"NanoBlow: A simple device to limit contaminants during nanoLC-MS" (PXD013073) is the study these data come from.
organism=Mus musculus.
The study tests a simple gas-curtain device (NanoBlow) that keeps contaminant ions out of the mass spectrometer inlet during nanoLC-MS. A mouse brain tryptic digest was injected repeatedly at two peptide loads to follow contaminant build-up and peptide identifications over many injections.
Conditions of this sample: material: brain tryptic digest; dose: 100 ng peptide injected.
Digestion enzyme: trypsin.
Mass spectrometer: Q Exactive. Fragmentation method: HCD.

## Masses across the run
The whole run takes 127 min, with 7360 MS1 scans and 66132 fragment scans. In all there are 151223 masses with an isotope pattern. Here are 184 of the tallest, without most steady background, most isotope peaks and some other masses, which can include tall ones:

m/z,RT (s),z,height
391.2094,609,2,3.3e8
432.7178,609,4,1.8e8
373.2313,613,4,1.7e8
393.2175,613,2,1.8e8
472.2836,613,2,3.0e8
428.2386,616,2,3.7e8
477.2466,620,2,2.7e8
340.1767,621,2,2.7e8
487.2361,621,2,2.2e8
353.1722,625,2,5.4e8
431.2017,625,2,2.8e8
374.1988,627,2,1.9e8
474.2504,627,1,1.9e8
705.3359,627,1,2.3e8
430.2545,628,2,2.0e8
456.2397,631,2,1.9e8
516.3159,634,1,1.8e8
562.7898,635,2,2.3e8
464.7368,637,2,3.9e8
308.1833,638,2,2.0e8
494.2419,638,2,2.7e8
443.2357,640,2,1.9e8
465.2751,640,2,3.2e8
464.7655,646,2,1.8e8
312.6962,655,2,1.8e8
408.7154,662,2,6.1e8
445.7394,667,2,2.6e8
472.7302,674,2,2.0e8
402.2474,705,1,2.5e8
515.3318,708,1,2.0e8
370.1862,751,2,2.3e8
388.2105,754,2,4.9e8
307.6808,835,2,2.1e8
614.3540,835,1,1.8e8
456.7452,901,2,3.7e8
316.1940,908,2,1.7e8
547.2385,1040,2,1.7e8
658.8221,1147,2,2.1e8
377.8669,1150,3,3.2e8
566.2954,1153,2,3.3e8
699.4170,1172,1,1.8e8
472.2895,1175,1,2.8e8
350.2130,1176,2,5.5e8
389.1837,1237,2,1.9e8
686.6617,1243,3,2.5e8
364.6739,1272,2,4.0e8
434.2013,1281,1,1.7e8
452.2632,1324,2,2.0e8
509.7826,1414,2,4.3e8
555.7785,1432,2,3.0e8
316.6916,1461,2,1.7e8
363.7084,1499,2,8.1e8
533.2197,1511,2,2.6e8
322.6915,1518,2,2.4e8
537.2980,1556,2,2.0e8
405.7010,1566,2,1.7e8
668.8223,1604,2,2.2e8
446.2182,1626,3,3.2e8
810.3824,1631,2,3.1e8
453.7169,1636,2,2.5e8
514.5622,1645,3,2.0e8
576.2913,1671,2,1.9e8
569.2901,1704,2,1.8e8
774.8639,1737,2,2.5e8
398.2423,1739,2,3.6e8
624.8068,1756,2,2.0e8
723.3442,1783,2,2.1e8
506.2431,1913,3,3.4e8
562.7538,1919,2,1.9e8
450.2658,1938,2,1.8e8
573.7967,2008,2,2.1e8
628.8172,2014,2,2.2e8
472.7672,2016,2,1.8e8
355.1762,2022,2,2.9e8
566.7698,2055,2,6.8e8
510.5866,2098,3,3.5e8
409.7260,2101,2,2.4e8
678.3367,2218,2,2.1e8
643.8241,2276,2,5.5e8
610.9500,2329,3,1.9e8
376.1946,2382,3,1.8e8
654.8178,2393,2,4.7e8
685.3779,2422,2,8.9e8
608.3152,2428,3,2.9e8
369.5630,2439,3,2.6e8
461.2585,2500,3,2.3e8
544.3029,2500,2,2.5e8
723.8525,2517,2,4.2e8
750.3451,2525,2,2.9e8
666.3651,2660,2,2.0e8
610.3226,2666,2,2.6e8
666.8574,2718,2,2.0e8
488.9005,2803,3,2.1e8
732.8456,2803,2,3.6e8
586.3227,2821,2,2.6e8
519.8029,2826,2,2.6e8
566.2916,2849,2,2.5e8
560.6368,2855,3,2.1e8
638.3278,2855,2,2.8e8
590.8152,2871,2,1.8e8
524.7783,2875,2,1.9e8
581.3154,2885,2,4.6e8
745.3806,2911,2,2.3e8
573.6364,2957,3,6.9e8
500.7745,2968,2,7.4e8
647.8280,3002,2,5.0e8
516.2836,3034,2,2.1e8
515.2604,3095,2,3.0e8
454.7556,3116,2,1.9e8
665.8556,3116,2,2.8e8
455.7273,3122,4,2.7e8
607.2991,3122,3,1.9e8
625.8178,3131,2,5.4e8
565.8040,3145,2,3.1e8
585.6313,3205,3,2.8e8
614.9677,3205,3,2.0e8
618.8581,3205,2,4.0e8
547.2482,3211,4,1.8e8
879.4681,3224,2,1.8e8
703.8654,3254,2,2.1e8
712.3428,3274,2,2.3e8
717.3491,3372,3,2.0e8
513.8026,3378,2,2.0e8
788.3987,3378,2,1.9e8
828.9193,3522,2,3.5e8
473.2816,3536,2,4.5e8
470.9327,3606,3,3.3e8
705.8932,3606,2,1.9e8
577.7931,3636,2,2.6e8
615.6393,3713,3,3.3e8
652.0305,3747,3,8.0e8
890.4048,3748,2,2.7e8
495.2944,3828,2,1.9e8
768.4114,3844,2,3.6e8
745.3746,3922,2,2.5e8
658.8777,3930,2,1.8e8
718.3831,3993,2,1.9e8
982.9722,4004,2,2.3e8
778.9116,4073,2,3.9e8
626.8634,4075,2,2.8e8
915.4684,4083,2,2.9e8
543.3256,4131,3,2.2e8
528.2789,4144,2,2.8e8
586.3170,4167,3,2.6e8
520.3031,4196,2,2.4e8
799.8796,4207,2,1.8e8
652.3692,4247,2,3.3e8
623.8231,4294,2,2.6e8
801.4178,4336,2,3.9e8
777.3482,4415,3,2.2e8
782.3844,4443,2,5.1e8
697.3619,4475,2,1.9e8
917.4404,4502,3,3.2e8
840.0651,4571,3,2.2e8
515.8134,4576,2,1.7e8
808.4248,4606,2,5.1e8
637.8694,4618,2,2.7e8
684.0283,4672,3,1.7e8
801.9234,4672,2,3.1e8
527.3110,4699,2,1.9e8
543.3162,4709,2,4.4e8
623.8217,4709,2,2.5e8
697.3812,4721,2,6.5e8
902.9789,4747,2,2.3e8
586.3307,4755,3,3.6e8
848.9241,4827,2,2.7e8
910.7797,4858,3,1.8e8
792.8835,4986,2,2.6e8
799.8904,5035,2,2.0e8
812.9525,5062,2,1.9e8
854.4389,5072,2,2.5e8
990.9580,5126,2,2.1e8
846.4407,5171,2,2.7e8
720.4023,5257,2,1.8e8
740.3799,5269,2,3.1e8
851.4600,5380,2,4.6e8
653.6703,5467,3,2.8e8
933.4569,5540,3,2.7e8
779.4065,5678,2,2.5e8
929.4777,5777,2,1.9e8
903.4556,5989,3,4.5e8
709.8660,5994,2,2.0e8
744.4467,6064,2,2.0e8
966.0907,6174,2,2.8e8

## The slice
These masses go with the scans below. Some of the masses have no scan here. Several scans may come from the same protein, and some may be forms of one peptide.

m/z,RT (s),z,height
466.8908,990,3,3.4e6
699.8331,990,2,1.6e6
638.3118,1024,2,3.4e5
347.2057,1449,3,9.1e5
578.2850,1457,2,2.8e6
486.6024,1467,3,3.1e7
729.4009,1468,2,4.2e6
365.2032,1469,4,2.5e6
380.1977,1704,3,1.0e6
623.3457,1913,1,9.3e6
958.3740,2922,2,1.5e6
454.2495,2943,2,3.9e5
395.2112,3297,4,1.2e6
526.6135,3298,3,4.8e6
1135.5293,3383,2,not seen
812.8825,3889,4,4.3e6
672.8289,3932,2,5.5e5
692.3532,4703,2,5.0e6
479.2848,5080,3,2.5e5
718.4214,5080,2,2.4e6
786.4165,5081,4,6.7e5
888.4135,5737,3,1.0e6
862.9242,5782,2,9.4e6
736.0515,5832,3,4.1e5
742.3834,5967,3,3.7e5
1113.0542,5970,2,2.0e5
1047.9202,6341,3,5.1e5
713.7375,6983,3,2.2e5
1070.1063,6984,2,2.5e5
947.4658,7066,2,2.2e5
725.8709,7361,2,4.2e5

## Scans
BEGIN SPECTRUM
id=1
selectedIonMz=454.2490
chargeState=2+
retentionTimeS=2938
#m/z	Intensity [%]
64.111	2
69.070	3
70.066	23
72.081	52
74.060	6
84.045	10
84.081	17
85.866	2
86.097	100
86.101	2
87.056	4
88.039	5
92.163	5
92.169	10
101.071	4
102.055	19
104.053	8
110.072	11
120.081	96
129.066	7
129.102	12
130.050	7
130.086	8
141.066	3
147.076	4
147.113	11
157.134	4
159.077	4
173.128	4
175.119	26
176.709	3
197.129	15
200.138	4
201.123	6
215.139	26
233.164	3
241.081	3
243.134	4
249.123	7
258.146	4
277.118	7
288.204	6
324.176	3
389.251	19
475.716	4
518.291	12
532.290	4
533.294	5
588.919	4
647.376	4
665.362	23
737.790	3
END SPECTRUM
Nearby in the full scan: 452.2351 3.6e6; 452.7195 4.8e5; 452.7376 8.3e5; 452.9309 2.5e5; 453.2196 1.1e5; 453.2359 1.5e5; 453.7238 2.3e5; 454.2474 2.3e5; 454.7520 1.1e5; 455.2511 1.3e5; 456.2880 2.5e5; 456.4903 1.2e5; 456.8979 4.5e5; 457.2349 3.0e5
Ion assignments: 175.119 y1+ +R; 288.204 y2+ +L; 389.251 y3+ +T; 518.291 y4+ +E; 665.362 y5+ +F; 243.134 b2+ +EI; 324.176 y5-H2O++; 102.055 a1+; 215.139 a2+; 249.123 internal FE-CO; 277.118 internal FE; 74.060 immonium T; 84.045 immonium E-H2O; 86.097 immonium L/I; 120.081 immonium F
Best hit: EIFETLR
Estimated probability: 99%

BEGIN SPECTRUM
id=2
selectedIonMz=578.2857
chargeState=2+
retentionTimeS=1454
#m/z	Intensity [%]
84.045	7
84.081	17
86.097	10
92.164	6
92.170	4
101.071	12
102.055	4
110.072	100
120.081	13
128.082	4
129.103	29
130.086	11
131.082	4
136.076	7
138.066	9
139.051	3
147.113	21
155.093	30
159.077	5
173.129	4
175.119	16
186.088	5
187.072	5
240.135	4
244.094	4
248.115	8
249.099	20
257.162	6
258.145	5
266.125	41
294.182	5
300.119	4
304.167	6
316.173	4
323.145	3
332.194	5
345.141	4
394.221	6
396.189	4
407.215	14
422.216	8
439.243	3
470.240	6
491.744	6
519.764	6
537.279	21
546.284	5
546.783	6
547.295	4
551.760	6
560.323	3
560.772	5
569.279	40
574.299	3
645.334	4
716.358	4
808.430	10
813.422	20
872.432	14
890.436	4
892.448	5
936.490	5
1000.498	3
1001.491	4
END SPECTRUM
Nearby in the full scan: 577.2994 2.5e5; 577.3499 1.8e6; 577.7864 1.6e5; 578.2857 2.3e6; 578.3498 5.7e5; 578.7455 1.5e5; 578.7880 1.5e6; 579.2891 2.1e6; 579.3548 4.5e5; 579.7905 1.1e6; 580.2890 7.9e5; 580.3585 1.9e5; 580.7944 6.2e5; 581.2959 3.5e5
Ion assignments: nothing assigned
Best hit: unknown

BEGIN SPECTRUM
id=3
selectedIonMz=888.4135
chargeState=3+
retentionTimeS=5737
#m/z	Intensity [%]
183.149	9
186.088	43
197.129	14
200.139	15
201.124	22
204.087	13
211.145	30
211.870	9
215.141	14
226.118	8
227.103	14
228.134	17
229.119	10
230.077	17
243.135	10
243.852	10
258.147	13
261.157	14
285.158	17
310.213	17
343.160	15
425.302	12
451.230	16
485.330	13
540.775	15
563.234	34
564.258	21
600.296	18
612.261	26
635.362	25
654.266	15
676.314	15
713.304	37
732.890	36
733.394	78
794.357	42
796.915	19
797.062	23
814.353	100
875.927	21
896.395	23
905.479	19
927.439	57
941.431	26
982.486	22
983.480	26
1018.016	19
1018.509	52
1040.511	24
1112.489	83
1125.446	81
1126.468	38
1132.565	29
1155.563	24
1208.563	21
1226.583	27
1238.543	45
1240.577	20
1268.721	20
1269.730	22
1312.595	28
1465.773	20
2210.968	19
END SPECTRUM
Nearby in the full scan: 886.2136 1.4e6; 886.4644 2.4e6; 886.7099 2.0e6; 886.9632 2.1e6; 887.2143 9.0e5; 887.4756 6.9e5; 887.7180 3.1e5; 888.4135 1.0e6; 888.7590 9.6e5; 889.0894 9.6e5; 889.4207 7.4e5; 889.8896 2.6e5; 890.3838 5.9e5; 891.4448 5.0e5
Ion assignments: 261.157 y3+ +GGK; 564.258 y6+ +STD; 794.357 y8+ +TE; 941.431 y9+ +F; 1112.489 y11+ +GN; 1312.595 y13+ +SL; 654.266 b5+; 896.395 b7+ +EL; 1125.446 b9+ +ND; 563.234 b9++; 1238.543 b10+ +I; 676.314 b11++ +L; 1208.563 y12-NH3+; 875.927 y17-NH3++; 230.077 internal DGG; 258.147 internal SLG; 285.158 internal LGN; 343.160 internal LND
Best hit: QN[Ammonia-loss]HYQELNDILSLGNFTESTDGGK
Estimated probability: 15%
Alternative assignments: Q[Ammonia-loss]NHYQELNDILSLGNFTESTDGGK [10%]; QNHYQ[Ammonia-loss]ELNDILSLGNFTESTDGGK [10%]; QNHYQELN[Ammonia-loss]DILSLGNFTESTDGGK [5%]
The fragments leave the site open.

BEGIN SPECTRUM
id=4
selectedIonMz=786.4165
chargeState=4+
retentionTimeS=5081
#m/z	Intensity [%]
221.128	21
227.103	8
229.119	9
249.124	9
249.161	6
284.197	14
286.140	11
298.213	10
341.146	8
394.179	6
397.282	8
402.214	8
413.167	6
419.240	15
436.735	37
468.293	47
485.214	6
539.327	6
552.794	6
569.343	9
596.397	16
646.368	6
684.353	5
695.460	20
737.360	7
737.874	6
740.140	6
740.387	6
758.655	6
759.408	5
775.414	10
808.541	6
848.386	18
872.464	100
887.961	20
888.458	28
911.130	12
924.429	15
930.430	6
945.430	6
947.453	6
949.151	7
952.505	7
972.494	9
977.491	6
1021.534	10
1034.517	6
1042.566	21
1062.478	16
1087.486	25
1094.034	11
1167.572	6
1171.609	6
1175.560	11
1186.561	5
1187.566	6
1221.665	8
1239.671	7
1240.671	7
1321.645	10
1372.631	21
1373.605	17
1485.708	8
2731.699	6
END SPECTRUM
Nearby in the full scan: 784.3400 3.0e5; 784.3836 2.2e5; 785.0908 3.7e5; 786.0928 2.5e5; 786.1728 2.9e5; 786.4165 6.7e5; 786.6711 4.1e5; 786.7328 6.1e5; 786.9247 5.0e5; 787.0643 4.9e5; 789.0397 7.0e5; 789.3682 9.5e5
Ion assignments: 468.293 y4+; 695.460 y6+ +VK; 808.541 y7+ +I; 887.961 y15++; 911.130 y23+++; 740.140 y25++++ +IL; 298.213 b3+ +IAI; 1239.671 b11+; 1094.034 b19++; 1167.572 b20++ +F; 1221.665 b11-H2O+; 413.167 internal PEDA; 740.387 y25++++ M+1; 888.458 y15++ M+1; 1240.671 b11+ M+1
Best hit: IAILHENFTTVKPEDAYEDFIVKPPVR via the M+1 peak
Estimated probability: 60%

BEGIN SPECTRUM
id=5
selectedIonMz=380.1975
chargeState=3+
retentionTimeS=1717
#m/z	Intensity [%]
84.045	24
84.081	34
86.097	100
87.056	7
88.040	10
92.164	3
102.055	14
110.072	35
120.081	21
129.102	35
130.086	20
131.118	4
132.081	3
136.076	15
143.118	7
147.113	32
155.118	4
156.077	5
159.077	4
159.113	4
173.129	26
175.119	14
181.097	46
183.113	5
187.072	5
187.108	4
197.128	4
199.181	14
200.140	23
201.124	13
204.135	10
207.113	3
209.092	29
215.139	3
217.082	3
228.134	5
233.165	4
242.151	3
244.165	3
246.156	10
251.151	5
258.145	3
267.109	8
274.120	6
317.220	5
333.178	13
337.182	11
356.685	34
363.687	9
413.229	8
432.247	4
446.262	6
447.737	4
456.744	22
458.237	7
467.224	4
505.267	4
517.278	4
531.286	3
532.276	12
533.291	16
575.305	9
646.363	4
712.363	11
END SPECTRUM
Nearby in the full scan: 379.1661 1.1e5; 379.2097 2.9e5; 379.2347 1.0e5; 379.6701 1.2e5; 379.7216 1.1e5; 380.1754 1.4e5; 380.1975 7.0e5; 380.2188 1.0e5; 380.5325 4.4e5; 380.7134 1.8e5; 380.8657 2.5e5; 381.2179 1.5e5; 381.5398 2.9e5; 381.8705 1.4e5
Ion assignments: 147.113 y1+ +K; 333.178 y3+ +GE; 446.262 y4+ +I; 575.305 y5+ +E; 712.363 y6+ +H; 356.685 y6++; 413.229 y7++ +L; 456.744 y8++ +S; 505.267 y9++ +P; 337.182 y9+++; 129.102 y1-H2O+; 130.086 y1-NH3+; 258.145 y2-H2O+; 447.737 y8-H2O++; 209.092 b2-H2O+; 102.055 a1+; 159.077 internal GE-CO; 173.129 internal SL-CO; 183.113 internal SL-H2O; 187.072 internal GE; 201.124 internal SL; 251.151 internal LH; 267.109 internal HE; 467.224 internal SLHE; 84.045 immonium E-H2O; 84.081 immonium K-NH3; 86.097 immonium L/I; 110.072 immonium H
Best hit: EPSLHEIGEK
Estimated probability: 99%

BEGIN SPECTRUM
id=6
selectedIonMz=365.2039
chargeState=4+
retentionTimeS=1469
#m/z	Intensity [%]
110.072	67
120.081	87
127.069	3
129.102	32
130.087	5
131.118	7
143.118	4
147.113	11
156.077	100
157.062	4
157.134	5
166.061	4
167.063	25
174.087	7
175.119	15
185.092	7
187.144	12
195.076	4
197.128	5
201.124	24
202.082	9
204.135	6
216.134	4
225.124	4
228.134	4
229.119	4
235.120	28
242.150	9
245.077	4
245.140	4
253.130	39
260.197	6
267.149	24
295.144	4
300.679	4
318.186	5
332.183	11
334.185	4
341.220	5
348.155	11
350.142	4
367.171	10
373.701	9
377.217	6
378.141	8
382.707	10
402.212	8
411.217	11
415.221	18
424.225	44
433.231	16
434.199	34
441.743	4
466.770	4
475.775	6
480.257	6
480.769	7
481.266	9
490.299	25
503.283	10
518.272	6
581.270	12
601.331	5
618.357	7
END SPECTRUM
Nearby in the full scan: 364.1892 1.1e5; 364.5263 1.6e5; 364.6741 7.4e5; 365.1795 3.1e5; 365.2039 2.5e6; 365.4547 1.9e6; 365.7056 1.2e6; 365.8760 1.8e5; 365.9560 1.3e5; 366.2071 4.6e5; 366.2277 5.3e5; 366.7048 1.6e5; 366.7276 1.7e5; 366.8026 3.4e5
Ion assignments: 156.077 y1+ +H; 253.130 y2+ +P; 127.069 y2++; 367.171 y3+ +N; 480.257 y4+ +L; 202.082 b2+ +NS; 332.183 b6++; 382.707 b7++ +T; 433.231 b8++ +T; 235.120 y2-H2O+; 350.142 y3-NH3+; 373.701 b7-H2O++; 424.225 b8-H2O++; 480.769 b9-H2O++; 174.087 a2+; 334.185 internal PVH; 341.220 internal ILN; 110.072 immonium H
Best hit: NSKPVHTTILNPH
Estimated probability: 99%

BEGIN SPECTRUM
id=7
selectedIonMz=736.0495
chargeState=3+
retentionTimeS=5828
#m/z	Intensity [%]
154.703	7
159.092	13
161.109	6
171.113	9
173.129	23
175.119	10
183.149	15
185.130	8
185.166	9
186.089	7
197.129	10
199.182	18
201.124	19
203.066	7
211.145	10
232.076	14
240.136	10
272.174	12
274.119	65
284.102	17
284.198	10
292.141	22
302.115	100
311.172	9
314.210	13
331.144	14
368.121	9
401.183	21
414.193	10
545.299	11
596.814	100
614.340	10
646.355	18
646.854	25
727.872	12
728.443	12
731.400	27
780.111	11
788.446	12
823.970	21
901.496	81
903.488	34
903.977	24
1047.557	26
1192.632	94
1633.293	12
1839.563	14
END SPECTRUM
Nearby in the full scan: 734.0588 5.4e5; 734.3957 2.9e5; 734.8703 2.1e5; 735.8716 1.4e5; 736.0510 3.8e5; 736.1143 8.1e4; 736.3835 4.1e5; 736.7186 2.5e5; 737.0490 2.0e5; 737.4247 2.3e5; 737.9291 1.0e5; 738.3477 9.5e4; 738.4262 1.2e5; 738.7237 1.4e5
Ion assignments: 175.119 y1+ +R; 901.496 y8+; 1192.632 y11+ +PGH; 596.814 y11++; 646.355 y12++ +V; 731.400 y14++ +GL; 903.488 y17++ +C[Carbamidomethyl]AL; 302.115 b2+ +DW; 401.183 b3+ +V; 284.102 b2-H2O+; 274.119 a2+; 171.113 internal LG; 173.129 internal LS-CO; 185.130 internal AL; 197.129 internal VP; 201.124 internal LS; 232.076 internal C[Carbamidomethyl]A; 284.198 internal LGL; 292.141 internal PGH; 314.210 internal LLS; 331.144 internal VC[Carbamidomethyl]A; 159.092 immonium W; 646.854 y12++ M+1
Best hit: DWVC[Carbamidomethyl]ALGLVPGHPVLLSGC[Carbamidomethyl]R
Estimated probability: 90%

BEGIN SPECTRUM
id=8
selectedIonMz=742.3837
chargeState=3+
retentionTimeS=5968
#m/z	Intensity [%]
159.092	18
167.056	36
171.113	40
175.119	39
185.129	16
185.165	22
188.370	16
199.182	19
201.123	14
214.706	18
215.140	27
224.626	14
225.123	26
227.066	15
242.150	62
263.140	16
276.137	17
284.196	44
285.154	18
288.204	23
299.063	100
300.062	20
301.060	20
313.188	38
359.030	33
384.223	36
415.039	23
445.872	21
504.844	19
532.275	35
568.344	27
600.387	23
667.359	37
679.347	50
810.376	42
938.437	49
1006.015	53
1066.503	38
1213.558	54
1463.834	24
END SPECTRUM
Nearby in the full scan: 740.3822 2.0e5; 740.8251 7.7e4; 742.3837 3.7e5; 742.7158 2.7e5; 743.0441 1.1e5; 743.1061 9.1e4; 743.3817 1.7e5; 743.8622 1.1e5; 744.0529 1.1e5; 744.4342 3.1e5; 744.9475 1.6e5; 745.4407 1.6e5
Ion assignments: 175.119 y1+ +R; 288.204 y2+ +L; 532.275 y4+ +DE; 679.347 y5+ +F; 810.376 y6+ +M; 938.437 y7+ +Q; 1066.503 y8+ +Q; 1213.558 y9+ +F; 242.150 b2+ +LQ; 313.188 b3+ +A; 384.223 b4+ +A; 568.344 b6+ +LA; 225.123 b2-NH3+; 185.129 internal AL
Best hit: LQAALASTQQFQQMFDELR
Estimated probability: 90%

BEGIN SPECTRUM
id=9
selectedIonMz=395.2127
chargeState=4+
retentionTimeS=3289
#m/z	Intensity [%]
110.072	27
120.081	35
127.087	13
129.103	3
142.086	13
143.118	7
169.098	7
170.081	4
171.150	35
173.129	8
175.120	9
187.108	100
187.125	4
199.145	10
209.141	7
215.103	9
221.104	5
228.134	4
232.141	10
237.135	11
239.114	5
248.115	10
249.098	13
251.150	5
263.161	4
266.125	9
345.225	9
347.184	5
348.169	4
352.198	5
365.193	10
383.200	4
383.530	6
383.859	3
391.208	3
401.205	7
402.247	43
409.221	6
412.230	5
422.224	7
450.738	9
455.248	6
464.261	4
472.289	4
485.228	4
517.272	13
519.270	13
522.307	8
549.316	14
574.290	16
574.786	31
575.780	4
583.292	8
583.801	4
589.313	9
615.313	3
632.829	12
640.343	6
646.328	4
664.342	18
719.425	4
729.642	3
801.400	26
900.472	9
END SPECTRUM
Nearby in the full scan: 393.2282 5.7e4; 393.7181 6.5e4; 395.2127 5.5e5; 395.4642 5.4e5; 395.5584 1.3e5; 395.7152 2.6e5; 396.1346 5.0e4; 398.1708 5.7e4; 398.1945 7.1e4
Ion assignments: 175.120 y1+ +R; 232.141 y2+ +G; 345.225 y3+ +L; 402.247 y4+ +G; 517.272 y5+ +D; 664.342 y6+ +F; 801.400 y7+ +H; 401.205 y7++; 900.472 y8+ +V; 450.738 y8++; 519.270 y9++ +H; 583.292 y10++ +Q; 632.829 y11++ +V; 422.224 y11+++; 455.248 y12+++ +V; 215.103 b2+ +DV; 646.328 y6-H2O+; 574.290 y10-H2O++; 574.786 y10-NH3++; 187.108 a2+; 171.150 internal VV-CO; 199.145 internal VV; 209.141 internal HV-CO; 228.134 internal VQ; 237.135 internal HV; 266.125 internal QH; 365.193 internal VQH; 464.261 internal VVQH; 110.072 immonium H; 120.081 immonium F
Best hit: DVVVQHVHFDGLGR
Estimated probability: 99%

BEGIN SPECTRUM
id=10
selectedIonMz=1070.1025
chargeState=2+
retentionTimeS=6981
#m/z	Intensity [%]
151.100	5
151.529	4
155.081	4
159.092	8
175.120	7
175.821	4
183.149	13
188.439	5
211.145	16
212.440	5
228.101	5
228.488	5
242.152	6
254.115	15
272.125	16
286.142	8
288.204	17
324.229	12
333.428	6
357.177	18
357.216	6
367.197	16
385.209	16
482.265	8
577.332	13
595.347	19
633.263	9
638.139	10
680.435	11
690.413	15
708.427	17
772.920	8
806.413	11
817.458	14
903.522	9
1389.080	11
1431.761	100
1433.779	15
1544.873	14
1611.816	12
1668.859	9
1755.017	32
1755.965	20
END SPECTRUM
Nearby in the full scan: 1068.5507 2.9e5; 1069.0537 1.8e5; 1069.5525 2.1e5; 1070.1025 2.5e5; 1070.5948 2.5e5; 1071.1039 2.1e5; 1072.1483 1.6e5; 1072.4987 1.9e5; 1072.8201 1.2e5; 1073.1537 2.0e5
Ion assignments: 175.120 y1+ +R; 288.204 y2+ +I; 817.458 y7+; 1431.761 y13+; 1544.873 y14+ +L; 772.920 y14++; 1755.017 y16+ +PI; 272.125 b3+ +PSS; 385.209 b4+ +L; 482.265 b5+ +P; 595.347 b6+ +I; 708.427 b7+ +L; 254.115 b3-H2O+; 367.197 b4-H2O+; 577.332 b6-H2O+; 690.413 b7-H2O+; 357.216 a4+; 680.435 a7+; 155.081 internal GP; 183.149 internal LP-CO; 211.145 internal LP; 324.229 internal LPI
Best hit: PSSLPILPSGPLYPGLFDIR
Estimated probability: 90%

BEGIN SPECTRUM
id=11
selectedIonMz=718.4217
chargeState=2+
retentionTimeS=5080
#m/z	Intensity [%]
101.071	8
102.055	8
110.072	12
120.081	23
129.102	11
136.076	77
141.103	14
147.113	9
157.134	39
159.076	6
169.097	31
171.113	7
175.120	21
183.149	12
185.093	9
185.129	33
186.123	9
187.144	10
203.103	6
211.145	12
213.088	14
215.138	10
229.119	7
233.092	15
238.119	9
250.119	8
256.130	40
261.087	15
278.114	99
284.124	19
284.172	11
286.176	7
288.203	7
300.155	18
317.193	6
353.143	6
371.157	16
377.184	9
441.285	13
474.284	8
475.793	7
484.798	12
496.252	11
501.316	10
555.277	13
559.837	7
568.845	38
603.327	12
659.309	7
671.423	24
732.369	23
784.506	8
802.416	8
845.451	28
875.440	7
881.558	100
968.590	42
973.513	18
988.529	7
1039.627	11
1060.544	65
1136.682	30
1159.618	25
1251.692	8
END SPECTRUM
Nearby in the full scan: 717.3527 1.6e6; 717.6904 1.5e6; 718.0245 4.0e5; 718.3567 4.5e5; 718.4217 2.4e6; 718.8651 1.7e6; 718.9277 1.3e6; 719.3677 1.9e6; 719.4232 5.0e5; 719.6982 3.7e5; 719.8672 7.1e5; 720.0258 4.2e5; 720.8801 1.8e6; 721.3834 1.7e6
Ion assignments: 175.120 y1+ +R; 317.193 y3+ +AA; 501.316 y5+ +AL; 671.423 y7+ +GL; 784.506 y8+ +L; 881.558 y9+ +P; 441.285 y9++; 968.590 y10+ +S; 484.798 y10++; 1039.627 y11+ +A; 1136.682 y12+ +P; 568.845 y12++; 185.129 b2+ +AL; 300.155 b3+ +D; 555.277 b6+ +PAS; 475.793 y10-H2O++; 559.837 y12-H2O++; 157.134 a2+; 238.119 internal PAS-H2O; 256.130 internal PAS; 284.124 internal DPA; 371.157 internal DPAS
Best hit: ALDPASPLGLALAAR
Estimated probability: 99%
Probably mixed in: YNVSQLEEWLR, 2+, precursor 718.87. Ions: 278.114 b2+; 288.203 y2+; 377.184 b3+; 474.284 y3+; 603.327 y4+; 732.369 y5+; 845.451 y6+; 973.513 y7+; 1060.544 y8+; 1159.618 y9+

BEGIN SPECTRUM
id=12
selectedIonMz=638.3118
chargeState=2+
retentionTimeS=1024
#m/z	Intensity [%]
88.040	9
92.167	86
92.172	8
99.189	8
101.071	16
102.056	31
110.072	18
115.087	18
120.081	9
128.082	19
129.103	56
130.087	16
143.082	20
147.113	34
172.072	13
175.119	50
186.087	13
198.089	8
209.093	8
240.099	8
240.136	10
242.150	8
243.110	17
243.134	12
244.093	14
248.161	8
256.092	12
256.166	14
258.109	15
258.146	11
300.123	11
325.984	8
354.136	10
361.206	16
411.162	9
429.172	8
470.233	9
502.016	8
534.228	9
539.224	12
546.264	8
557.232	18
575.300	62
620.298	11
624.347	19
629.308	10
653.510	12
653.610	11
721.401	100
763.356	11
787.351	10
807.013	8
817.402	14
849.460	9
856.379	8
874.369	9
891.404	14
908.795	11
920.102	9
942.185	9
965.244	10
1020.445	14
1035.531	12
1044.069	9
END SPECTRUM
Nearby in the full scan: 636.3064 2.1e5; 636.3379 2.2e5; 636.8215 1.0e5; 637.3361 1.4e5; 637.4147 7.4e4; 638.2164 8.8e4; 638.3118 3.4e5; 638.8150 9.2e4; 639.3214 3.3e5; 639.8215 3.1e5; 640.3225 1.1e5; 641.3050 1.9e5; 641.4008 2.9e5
Ion assignments: 147.113 y1+ +K; 248.161 y2+ +T; 763.356 y6+; 891.404 y7+ +Q; 1020.445 y8+ +E; 143.082 b2+ +AA; 256.166 b3+ +L; 129.103 y1-H2O+; 130.087 y1-NH3+; 874.369 y7-NH3+; 115.087 a2+; 629.308 precursor-H2O++; 101.071 immonium Q; 102.056 immonium E
Best hit: AALEQQEEETK
Estimated probability: 99%

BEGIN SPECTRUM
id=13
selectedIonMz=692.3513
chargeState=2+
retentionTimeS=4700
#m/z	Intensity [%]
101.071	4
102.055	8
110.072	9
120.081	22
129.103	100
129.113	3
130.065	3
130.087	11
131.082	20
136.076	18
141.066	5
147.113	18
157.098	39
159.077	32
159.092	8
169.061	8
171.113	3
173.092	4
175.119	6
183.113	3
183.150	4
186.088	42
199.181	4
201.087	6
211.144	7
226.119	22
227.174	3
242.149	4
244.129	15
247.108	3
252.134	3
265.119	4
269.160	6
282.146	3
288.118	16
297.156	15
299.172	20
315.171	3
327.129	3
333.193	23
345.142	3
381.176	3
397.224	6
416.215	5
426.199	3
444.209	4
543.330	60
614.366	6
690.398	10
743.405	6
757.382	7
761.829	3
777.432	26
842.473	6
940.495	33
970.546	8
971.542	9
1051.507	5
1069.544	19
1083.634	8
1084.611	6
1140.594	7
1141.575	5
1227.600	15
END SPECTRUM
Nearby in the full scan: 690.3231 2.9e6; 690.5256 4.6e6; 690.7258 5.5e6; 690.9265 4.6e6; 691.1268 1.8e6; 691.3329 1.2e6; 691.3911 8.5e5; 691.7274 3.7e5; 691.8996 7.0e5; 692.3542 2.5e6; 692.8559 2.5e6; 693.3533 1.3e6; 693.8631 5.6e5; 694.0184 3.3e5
Ion assignments: 147.113 y1+ +K; 333.193 y2+ +W; 543.330 y4+ +PL; 690.398 y5+ +F; 777.432 y6+ +S; 940.495 y7+ +Y; 1069.544 y8+ +E; 1227.600 y10+ +SA; 157.098 b2+ +GV; 244.129 b3+ +S; 315.171 b4+ +A; 444.209 b5+ +E; 1051.507 b10+; 130.087 y1-NH3+; 226.119 b3-H2O+; 297.156 b4-H2O+; 426.199 b5-H2O+; 129.103 a2+; 416.215 a5+; 131.082 internal SA-CO; 141.066 internal SA-H2O; 159.077 internal SA; 173.092 internal AE-CO; 183.150 internal PL-CO; 201.087 internal AE; 211.144 internal PL; 288.118 internal SAE; 397.224 internal PLW; 102.055 immonium E; 120.081 immonium F; 136.076 immonium Y; 159.092 immonium W
Best hit: GVSAEYSFPLWK
Estimated probability: 99%

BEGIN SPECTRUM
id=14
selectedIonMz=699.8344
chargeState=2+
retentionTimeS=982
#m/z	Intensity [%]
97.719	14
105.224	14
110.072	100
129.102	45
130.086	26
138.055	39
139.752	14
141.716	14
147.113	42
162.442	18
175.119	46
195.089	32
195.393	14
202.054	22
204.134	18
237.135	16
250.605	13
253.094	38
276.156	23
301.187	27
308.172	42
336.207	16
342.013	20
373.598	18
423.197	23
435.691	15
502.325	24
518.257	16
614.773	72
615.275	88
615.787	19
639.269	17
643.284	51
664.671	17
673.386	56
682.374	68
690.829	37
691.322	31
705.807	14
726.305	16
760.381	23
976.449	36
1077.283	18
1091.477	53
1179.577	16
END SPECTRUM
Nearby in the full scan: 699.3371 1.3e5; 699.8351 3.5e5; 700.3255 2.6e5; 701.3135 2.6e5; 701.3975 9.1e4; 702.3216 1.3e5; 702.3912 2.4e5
Ion assignments: 147.113 y1+ +K; 276.156 y2+ +E; 518.257 y4+ +NQ; 760.381 y6+ +LE; 976.449 y8+ +SE; 1091.477 y9+ +D; 614.773 y10++ +H; 643.284 y11++ +G; 308.172 b3+ +IGH; 423.197 b4+ +D; 639.269 b6+ +SE; 129.102 y1-H2O+; 130.086 y1-NH3+; 690.829 precursor-H2O++; 691.322 precursor-NH3++; 195.089 internal GH; 253.094 internal HD; 110.072 immonium H; 615.275 y10++ M+1
Best hit: IGHDSELENQEK
Estimated probability: 99%

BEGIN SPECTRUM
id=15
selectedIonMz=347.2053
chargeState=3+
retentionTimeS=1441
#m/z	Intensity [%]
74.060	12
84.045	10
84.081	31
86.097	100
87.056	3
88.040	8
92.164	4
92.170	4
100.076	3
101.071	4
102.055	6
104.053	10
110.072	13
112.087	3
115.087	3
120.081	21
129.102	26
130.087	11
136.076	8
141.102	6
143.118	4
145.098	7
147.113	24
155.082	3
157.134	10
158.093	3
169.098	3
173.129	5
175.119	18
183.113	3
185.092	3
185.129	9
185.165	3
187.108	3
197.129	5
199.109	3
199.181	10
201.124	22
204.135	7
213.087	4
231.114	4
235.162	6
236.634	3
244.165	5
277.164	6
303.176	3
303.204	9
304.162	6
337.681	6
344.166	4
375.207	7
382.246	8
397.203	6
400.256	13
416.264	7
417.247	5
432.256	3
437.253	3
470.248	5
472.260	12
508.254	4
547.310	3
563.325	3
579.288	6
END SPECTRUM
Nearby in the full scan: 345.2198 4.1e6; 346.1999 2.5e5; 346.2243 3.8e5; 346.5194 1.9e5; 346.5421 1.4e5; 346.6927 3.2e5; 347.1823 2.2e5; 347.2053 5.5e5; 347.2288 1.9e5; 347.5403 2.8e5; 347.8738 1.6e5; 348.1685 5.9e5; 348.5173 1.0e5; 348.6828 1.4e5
Ion assignments: 147.113 y1+ +K; 74.060 y1++; 375.207 y3+ +PM; 472.260 y4+ +P; 236.634 y4++; 400.256 b4+; 129.102 y1-H2O+; 130.087 y1-NH3+; 183.113 b2-NH3+; 141.102 b3-H2O++; 382.246 b4-H2O+; 84.081 immonium K-NH3; 104.053 immonium M
Best hit: KAVTPAPPMK
Estimated probability: 90%

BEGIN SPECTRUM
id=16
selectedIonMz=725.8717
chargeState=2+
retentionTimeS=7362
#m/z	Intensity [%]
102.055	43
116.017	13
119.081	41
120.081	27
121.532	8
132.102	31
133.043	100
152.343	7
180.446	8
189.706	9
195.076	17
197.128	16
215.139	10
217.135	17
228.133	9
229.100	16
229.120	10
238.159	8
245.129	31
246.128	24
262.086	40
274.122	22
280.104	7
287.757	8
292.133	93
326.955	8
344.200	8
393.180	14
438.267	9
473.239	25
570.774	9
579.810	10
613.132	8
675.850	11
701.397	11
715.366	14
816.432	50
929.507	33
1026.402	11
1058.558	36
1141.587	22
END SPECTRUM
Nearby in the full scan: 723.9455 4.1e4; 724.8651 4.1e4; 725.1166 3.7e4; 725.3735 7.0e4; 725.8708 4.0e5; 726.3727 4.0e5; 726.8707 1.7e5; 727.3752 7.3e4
Ion assignments: 132.102 y1+ +I; 292.133 y2+ +C[Carbamidomethyl]; 393.180 y3+ +T; 197.128 b2+ +VP; 344.200 b3+ +F; 701.397 b6+ +PFL; 816.432 b7+ +D; 929.507 b8+ +I; 1058.558 b9+ +E; 274.122 y2-H2O+; 1141.587 b10-H2O+; 473.239 internal PFLD; 715.366 internal PFLDIE; 102.055 immonium E; 120.081 immonium F; 133.043 immonium C(cam)
Best hit: VPFPFLDIETC[Carbamidomethyl]I
Estimated probability: 99%

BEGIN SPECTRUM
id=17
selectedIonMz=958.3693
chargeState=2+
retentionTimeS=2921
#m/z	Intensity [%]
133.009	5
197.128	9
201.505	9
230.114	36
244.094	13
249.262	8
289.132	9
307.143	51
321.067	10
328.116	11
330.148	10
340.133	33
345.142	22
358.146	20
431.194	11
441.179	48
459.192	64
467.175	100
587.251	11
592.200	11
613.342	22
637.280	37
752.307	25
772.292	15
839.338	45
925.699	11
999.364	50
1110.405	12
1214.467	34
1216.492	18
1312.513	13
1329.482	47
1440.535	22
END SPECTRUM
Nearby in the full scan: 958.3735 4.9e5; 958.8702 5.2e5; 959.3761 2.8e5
Ion assignments: 307.143 y2+ +C[Carbamidomethyl]K; 467.175 y3+ +C[Carbamidomethyl]; 637.280 y5+ +GL; 752.307 y6+ +D; 839.338 y7+ +S; 999.364 y8+ +C[Carbamidomethyl]; 1214.467 y10+ +SQ; 1329.482 y11+ +D; 358.146 b3+ +C[Pyro-carbamidomethyl]TL; 459.192 b4+ +T; 587.251 b5+ +Q; 289.132 y2-H2O+; 1110.405 y9-NH3+; 1440.535 y12-NH3+; 340.133 b3-H2O+; 441.179 b4-H2O+; 772.292 b7-NH3+; 330.148 a3+; 431.194 a4+; 230.114 internal TQ; 244.094 internal QD; 321.067 internal C[Carbamidomethyl]C[Carbamidomethyl]; 345.142 internal TQD
Best hit: C[Pyro-carbamidomethyl]TLTQDSQC[Carbamidomethyl]SDGLC[Carbamidomethyl]C[Carbamidomethyl]K
Estimated probability: 70%

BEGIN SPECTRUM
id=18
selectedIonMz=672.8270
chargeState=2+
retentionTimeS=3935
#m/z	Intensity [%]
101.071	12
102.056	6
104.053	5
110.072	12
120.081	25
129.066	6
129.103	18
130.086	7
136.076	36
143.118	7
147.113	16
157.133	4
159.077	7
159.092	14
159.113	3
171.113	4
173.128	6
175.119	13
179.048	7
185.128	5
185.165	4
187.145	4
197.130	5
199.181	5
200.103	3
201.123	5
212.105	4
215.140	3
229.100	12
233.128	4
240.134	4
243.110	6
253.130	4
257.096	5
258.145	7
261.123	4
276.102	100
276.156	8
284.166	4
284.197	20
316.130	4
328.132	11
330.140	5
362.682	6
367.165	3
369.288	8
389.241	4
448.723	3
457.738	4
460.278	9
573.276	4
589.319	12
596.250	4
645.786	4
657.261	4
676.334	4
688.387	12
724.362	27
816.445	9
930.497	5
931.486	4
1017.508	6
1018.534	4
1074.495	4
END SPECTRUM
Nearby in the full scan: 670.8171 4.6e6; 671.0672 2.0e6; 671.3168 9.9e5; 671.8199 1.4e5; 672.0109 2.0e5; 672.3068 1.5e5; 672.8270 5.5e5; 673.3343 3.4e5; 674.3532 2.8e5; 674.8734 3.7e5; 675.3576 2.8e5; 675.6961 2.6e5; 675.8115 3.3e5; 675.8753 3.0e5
Ion assignments: 147.113 y1+ +K; 276.156 y2+ +E; 389.241 y3+ +L; 460.278 y4+ +A; 589.319 y5+ +E; 688.387 y6+ +V; 816.445 y7+ +Q; 930.497 y8+ +N; 257.096 b2+ +C[Pyro-carbamidomethyl]I; 328.132 b3+ +A; 657.261 b6+ +SNQ; 129.103 y1-H2O+; 130.086 y1-NH3+; 258.145 y2-H2O+; 229.100 a2+; 330.140 internal SNQ; 101.071 immonium Q; 102.056 immonium E
Best hit: C[Pyro-carbamidomethyl]IASNQVEALEK
Estimated probability: 75%

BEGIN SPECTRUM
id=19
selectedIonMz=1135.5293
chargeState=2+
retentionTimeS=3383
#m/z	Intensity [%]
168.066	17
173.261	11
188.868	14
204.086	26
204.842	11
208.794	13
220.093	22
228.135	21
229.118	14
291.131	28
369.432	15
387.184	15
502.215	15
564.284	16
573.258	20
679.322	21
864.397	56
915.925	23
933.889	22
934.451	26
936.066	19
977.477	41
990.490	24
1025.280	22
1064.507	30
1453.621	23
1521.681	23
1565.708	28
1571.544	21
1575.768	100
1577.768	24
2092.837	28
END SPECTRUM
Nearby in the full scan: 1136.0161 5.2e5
Ion assignments: 220.093 y2+ +SN; 291.131 y3+ +A; 564.284 b5+; 679.322 b6+ +D; 864.397 b8+ +GQ; 977.477 b9+ +L; 1064.507 b10+ +S; 1565.708 b15+; 387.184 y4-NH3+; 502.215 y5-NH3+
Best hit: AHNLQDGQLSDTGDLGEDIASN
Estimated probability: 90%

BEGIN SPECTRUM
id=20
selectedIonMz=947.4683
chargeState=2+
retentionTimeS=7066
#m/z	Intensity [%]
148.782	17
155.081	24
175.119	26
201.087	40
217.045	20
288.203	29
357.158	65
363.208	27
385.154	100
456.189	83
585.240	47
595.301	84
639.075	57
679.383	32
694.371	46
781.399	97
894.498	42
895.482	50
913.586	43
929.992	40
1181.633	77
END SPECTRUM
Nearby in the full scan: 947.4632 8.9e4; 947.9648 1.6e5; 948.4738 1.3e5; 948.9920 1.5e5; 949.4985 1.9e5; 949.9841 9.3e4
Ion assignments: 175.119 y1+ +R; 288.203 y2+ +L; 595.301 y4+ +FC[Carbamidomethyl]; 694.371 y5+ +V; 781.399 y6+ +S; 894.498 y7+ +L; 1181.633 y10+ +SSL; 385.154 b4+; 456.189 b5+ +A; 585.240 b6+ +E; 357.158 a4+; 201.087 internal AE
Best hit: C[Pyro-carbamidomethyl]GAIAEQSSLLSVFC[Carbamidomethyl]LR
Estimated probability: 70%

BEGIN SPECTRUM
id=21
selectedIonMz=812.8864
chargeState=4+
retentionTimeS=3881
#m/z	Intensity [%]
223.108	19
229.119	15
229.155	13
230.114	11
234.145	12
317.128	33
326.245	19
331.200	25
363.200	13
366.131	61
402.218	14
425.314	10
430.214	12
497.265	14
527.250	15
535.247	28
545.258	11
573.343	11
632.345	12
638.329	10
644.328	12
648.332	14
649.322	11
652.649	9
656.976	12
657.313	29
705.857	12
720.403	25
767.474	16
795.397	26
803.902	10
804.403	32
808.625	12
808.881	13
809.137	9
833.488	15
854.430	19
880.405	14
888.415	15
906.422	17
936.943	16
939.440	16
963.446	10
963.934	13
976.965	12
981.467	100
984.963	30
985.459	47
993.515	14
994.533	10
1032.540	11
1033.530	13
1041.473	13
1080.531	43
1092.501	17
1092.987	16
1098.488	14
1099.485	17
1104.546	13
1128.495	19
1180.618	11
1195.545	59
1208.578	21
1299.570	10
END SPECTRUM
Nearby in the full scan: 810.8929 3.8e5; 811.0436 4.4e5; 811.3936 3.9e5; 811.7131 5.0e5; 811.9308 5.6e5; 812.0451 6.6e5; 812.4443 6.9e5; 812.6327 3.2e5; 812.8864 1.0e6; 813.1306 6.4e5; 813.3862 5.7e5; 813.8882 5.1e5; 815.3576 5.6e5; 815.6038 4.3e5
Ion assignments: 234.145 y2+ +SK; 331.200 y3+ +P; 573.343 y5+ +NK; 720.403 y6+ +F; 833.488 y7+ +L; 993.515 y8+ +C[Carbamidomethyl]; 497.265 y8++; 1299.570 b10+; 906.422 b14++; 963.446 b15++ +N; 1104.546 y10-NH3+
Best hit: KFTQC[Carbamidomethyl]NVEEYHDFLNSGGGAC[Carbamidomethyl]LFNKPSK via the M+1 peak
Estimated probability: 65%
Alternative assignments: KFTQC[Carbamidomethyl]NVEEYHDFLN[Deamidated]SGGGAC[Carbamidomethyl]LFNKPSK [20%]
Deamidation and a 13C precursor both add about 1 Da.

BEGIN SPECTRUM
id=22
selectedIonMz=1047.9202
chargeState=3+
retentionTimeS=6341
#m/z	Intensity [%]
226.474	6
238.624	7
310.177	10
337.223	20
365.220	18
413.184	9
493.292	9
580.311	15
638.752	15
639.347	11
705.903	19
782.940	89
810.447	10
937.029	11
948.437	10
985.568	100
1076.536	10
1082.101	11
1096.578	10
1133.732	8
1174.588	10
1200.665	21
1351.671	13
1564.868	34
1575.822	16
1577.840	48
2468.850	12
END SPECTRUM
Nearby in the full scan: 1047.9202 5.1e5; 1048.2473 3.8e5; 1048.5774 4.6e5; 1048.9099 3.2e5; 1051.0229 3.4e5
Ion assignments: 985.568 y10+; 493.292 y10++; 1200.665 y12+ +SQ; 705.903 y14++ +PL; 1564.868 y16+ +PG; 782.940 y16++; 1082.101 y22++; 639.347 b5+; 1076.536 b10+; 1577.840 b15+; 365.220 internal PLPG; 413.184 internal PWE; 580.311 internal PGPLSQ
Best hit: LLPWEEGPGPPPPPLPGPLSQPQASALATVK
Estimated probability: 60%

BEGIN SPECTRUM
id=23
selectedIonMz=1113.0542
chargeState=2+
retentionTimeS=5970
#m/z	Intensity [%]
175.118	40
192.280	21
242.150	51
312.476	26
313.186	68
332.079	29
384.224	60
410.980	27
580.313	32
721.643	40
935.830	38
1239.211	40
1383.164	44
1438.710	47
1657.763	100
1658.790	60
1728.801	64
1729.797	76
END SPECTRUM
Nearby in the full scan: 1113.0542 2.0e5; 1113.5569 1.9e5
The same neutral mass as scan 8, in a different charge state and at about the same time. Shared peaks include that scan's b2+, b3+, b4+ and y1+.
Ion assignments: 175.118 y1+ +R; 1657.763 y13+; 1728.801 y14+ +A; 242.150 b2+ +LQ; 313.186 b3+ +A; 384.224 b4+ +A; 1729.797 y14+ M+1
Best hit: LQAALASTQQFQQMFDELR
Estimated probability: 90%

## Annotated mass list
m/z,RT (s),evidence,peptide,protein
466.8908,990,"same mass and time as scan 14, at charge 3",IGHDSELENQEK,Dync1i1
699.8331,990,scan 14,IGHDSELENQEK,Dync1i1
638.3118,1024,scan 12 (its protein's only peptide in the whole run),AALEQQEEETK,Kank4 (rests on one peptide)
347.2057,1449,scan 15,KAVTPAPPMK,Ndufa7
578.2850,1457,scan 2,no label,-
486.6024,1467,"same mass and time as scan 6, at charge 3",NSKPVHTTILNPH,Camk2a
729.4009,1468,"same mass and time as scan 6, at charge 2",NSKPVHTTILNPH,Camk2a
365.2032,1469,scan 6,NSKPVHTTILNPH,Camk2a
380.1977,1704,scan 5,EPSLHEIGEK,Fgf12
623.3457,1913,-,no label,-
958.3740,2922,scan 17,C[Pyro-carbamidomethyl]TLTQDSQC[Carbamidomethyl]SDGLC[Carbamidomethyl]C[Carbamidomethyl]K (uncertain),"Adam22, if the peptide is right"
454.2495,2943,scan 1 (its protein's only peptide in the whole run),EIFETLR,Pbdc1 (rests on one peptide)
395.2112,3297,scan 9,DVVVQHVHFDGLGR,Samm50
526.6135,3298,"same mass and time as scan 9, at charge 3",DVVVQHVHFDGLGR,Samm50
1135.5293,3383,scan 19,AHNLQDGQLSDTGDLGEDIASN,Kif21a
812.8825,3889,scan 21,KFTQC[Carbamidomethyl]NVEEYHDFLNSGGGAC[Carbamidomethyl]LFNKPSK via the M+1 peak (uncertain),Adam22
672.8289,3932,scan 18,C[Pyro-carbamidomethyl]IASNQVEALEK (uncertain),"Lrpprc, if the peptide is right"
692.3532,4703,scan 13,GVSAEYSFPLWK,Samm50
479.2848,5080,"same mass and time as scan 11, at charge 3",ALDPASPLGLALAAR,Shank1
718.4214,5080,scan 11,ALDPASPLGLALAAR,Shank1
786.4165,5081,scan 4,IAILHENFTTVKPEDAYEDFIVKPPVR via the M+1 peak (uncertain),"Dync1li2, if the peptide is right"
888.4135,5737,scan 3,QN[Ammonia-loss]HYQELNDILSLGNFTESTDGGK (only a guess),"Gabbr2, if the peptide is right"
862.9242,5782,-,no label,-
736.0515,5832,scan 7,DWVC[Carbamidomethyl]ALGLVPGHPVLLSGC[Carbamidomethyl]R,Kif21a
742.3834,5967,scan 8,LQAALASTQQFQQMFDELR,Macf1
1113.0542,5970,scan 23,LQAALASTQQFQQMFDELR,Macf1
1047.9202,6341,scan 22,LLPWEEGPGPPPPPLPGPLSQPQASALATVK (uncertain),"Shank1, if the peptide is right"
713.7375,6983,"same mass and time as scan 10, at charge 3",PSSLPILPSGPLYPGLFDIR,Shank1
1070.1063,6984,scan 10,PSSLPILPSGPLYPGLFDIR,Shank1
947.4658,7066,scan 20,C[Pyro-carbamidomethyl]GAIAEQSSLLSVFC[Carbamidomethyl]LR (uncertain),"Lrpprc, if the peptide is right"
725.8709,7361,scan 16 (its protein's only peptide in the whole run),VPFPFLDIETC[Carbamidomethyl]I,Slc1a2 (rests on one peptide)

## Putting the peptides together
- Scans 7 and 19: 2 peptides of Kinesin-like protein KIF21A (Kif21a, Q9QXL2). These scans cover residues 1583-1602 and 1651-1672 of its 1672 residues.
- Scans 9 and 13: 2 peptides of Sorting and assembly machinery component 50 homolog (Samm50, Q8BGH2). These scans cover residues 44-57 and 210-221 of its 469 residues.
- Scans 10 and 11: 2 peptides of SH3 and multiple ankyrin repeat domains protein 1 (Shank1, D3YZU1). These scans cover residues 1350-1364 and 2023-2042 of its 2167 residues. Scan 22 may belong here too.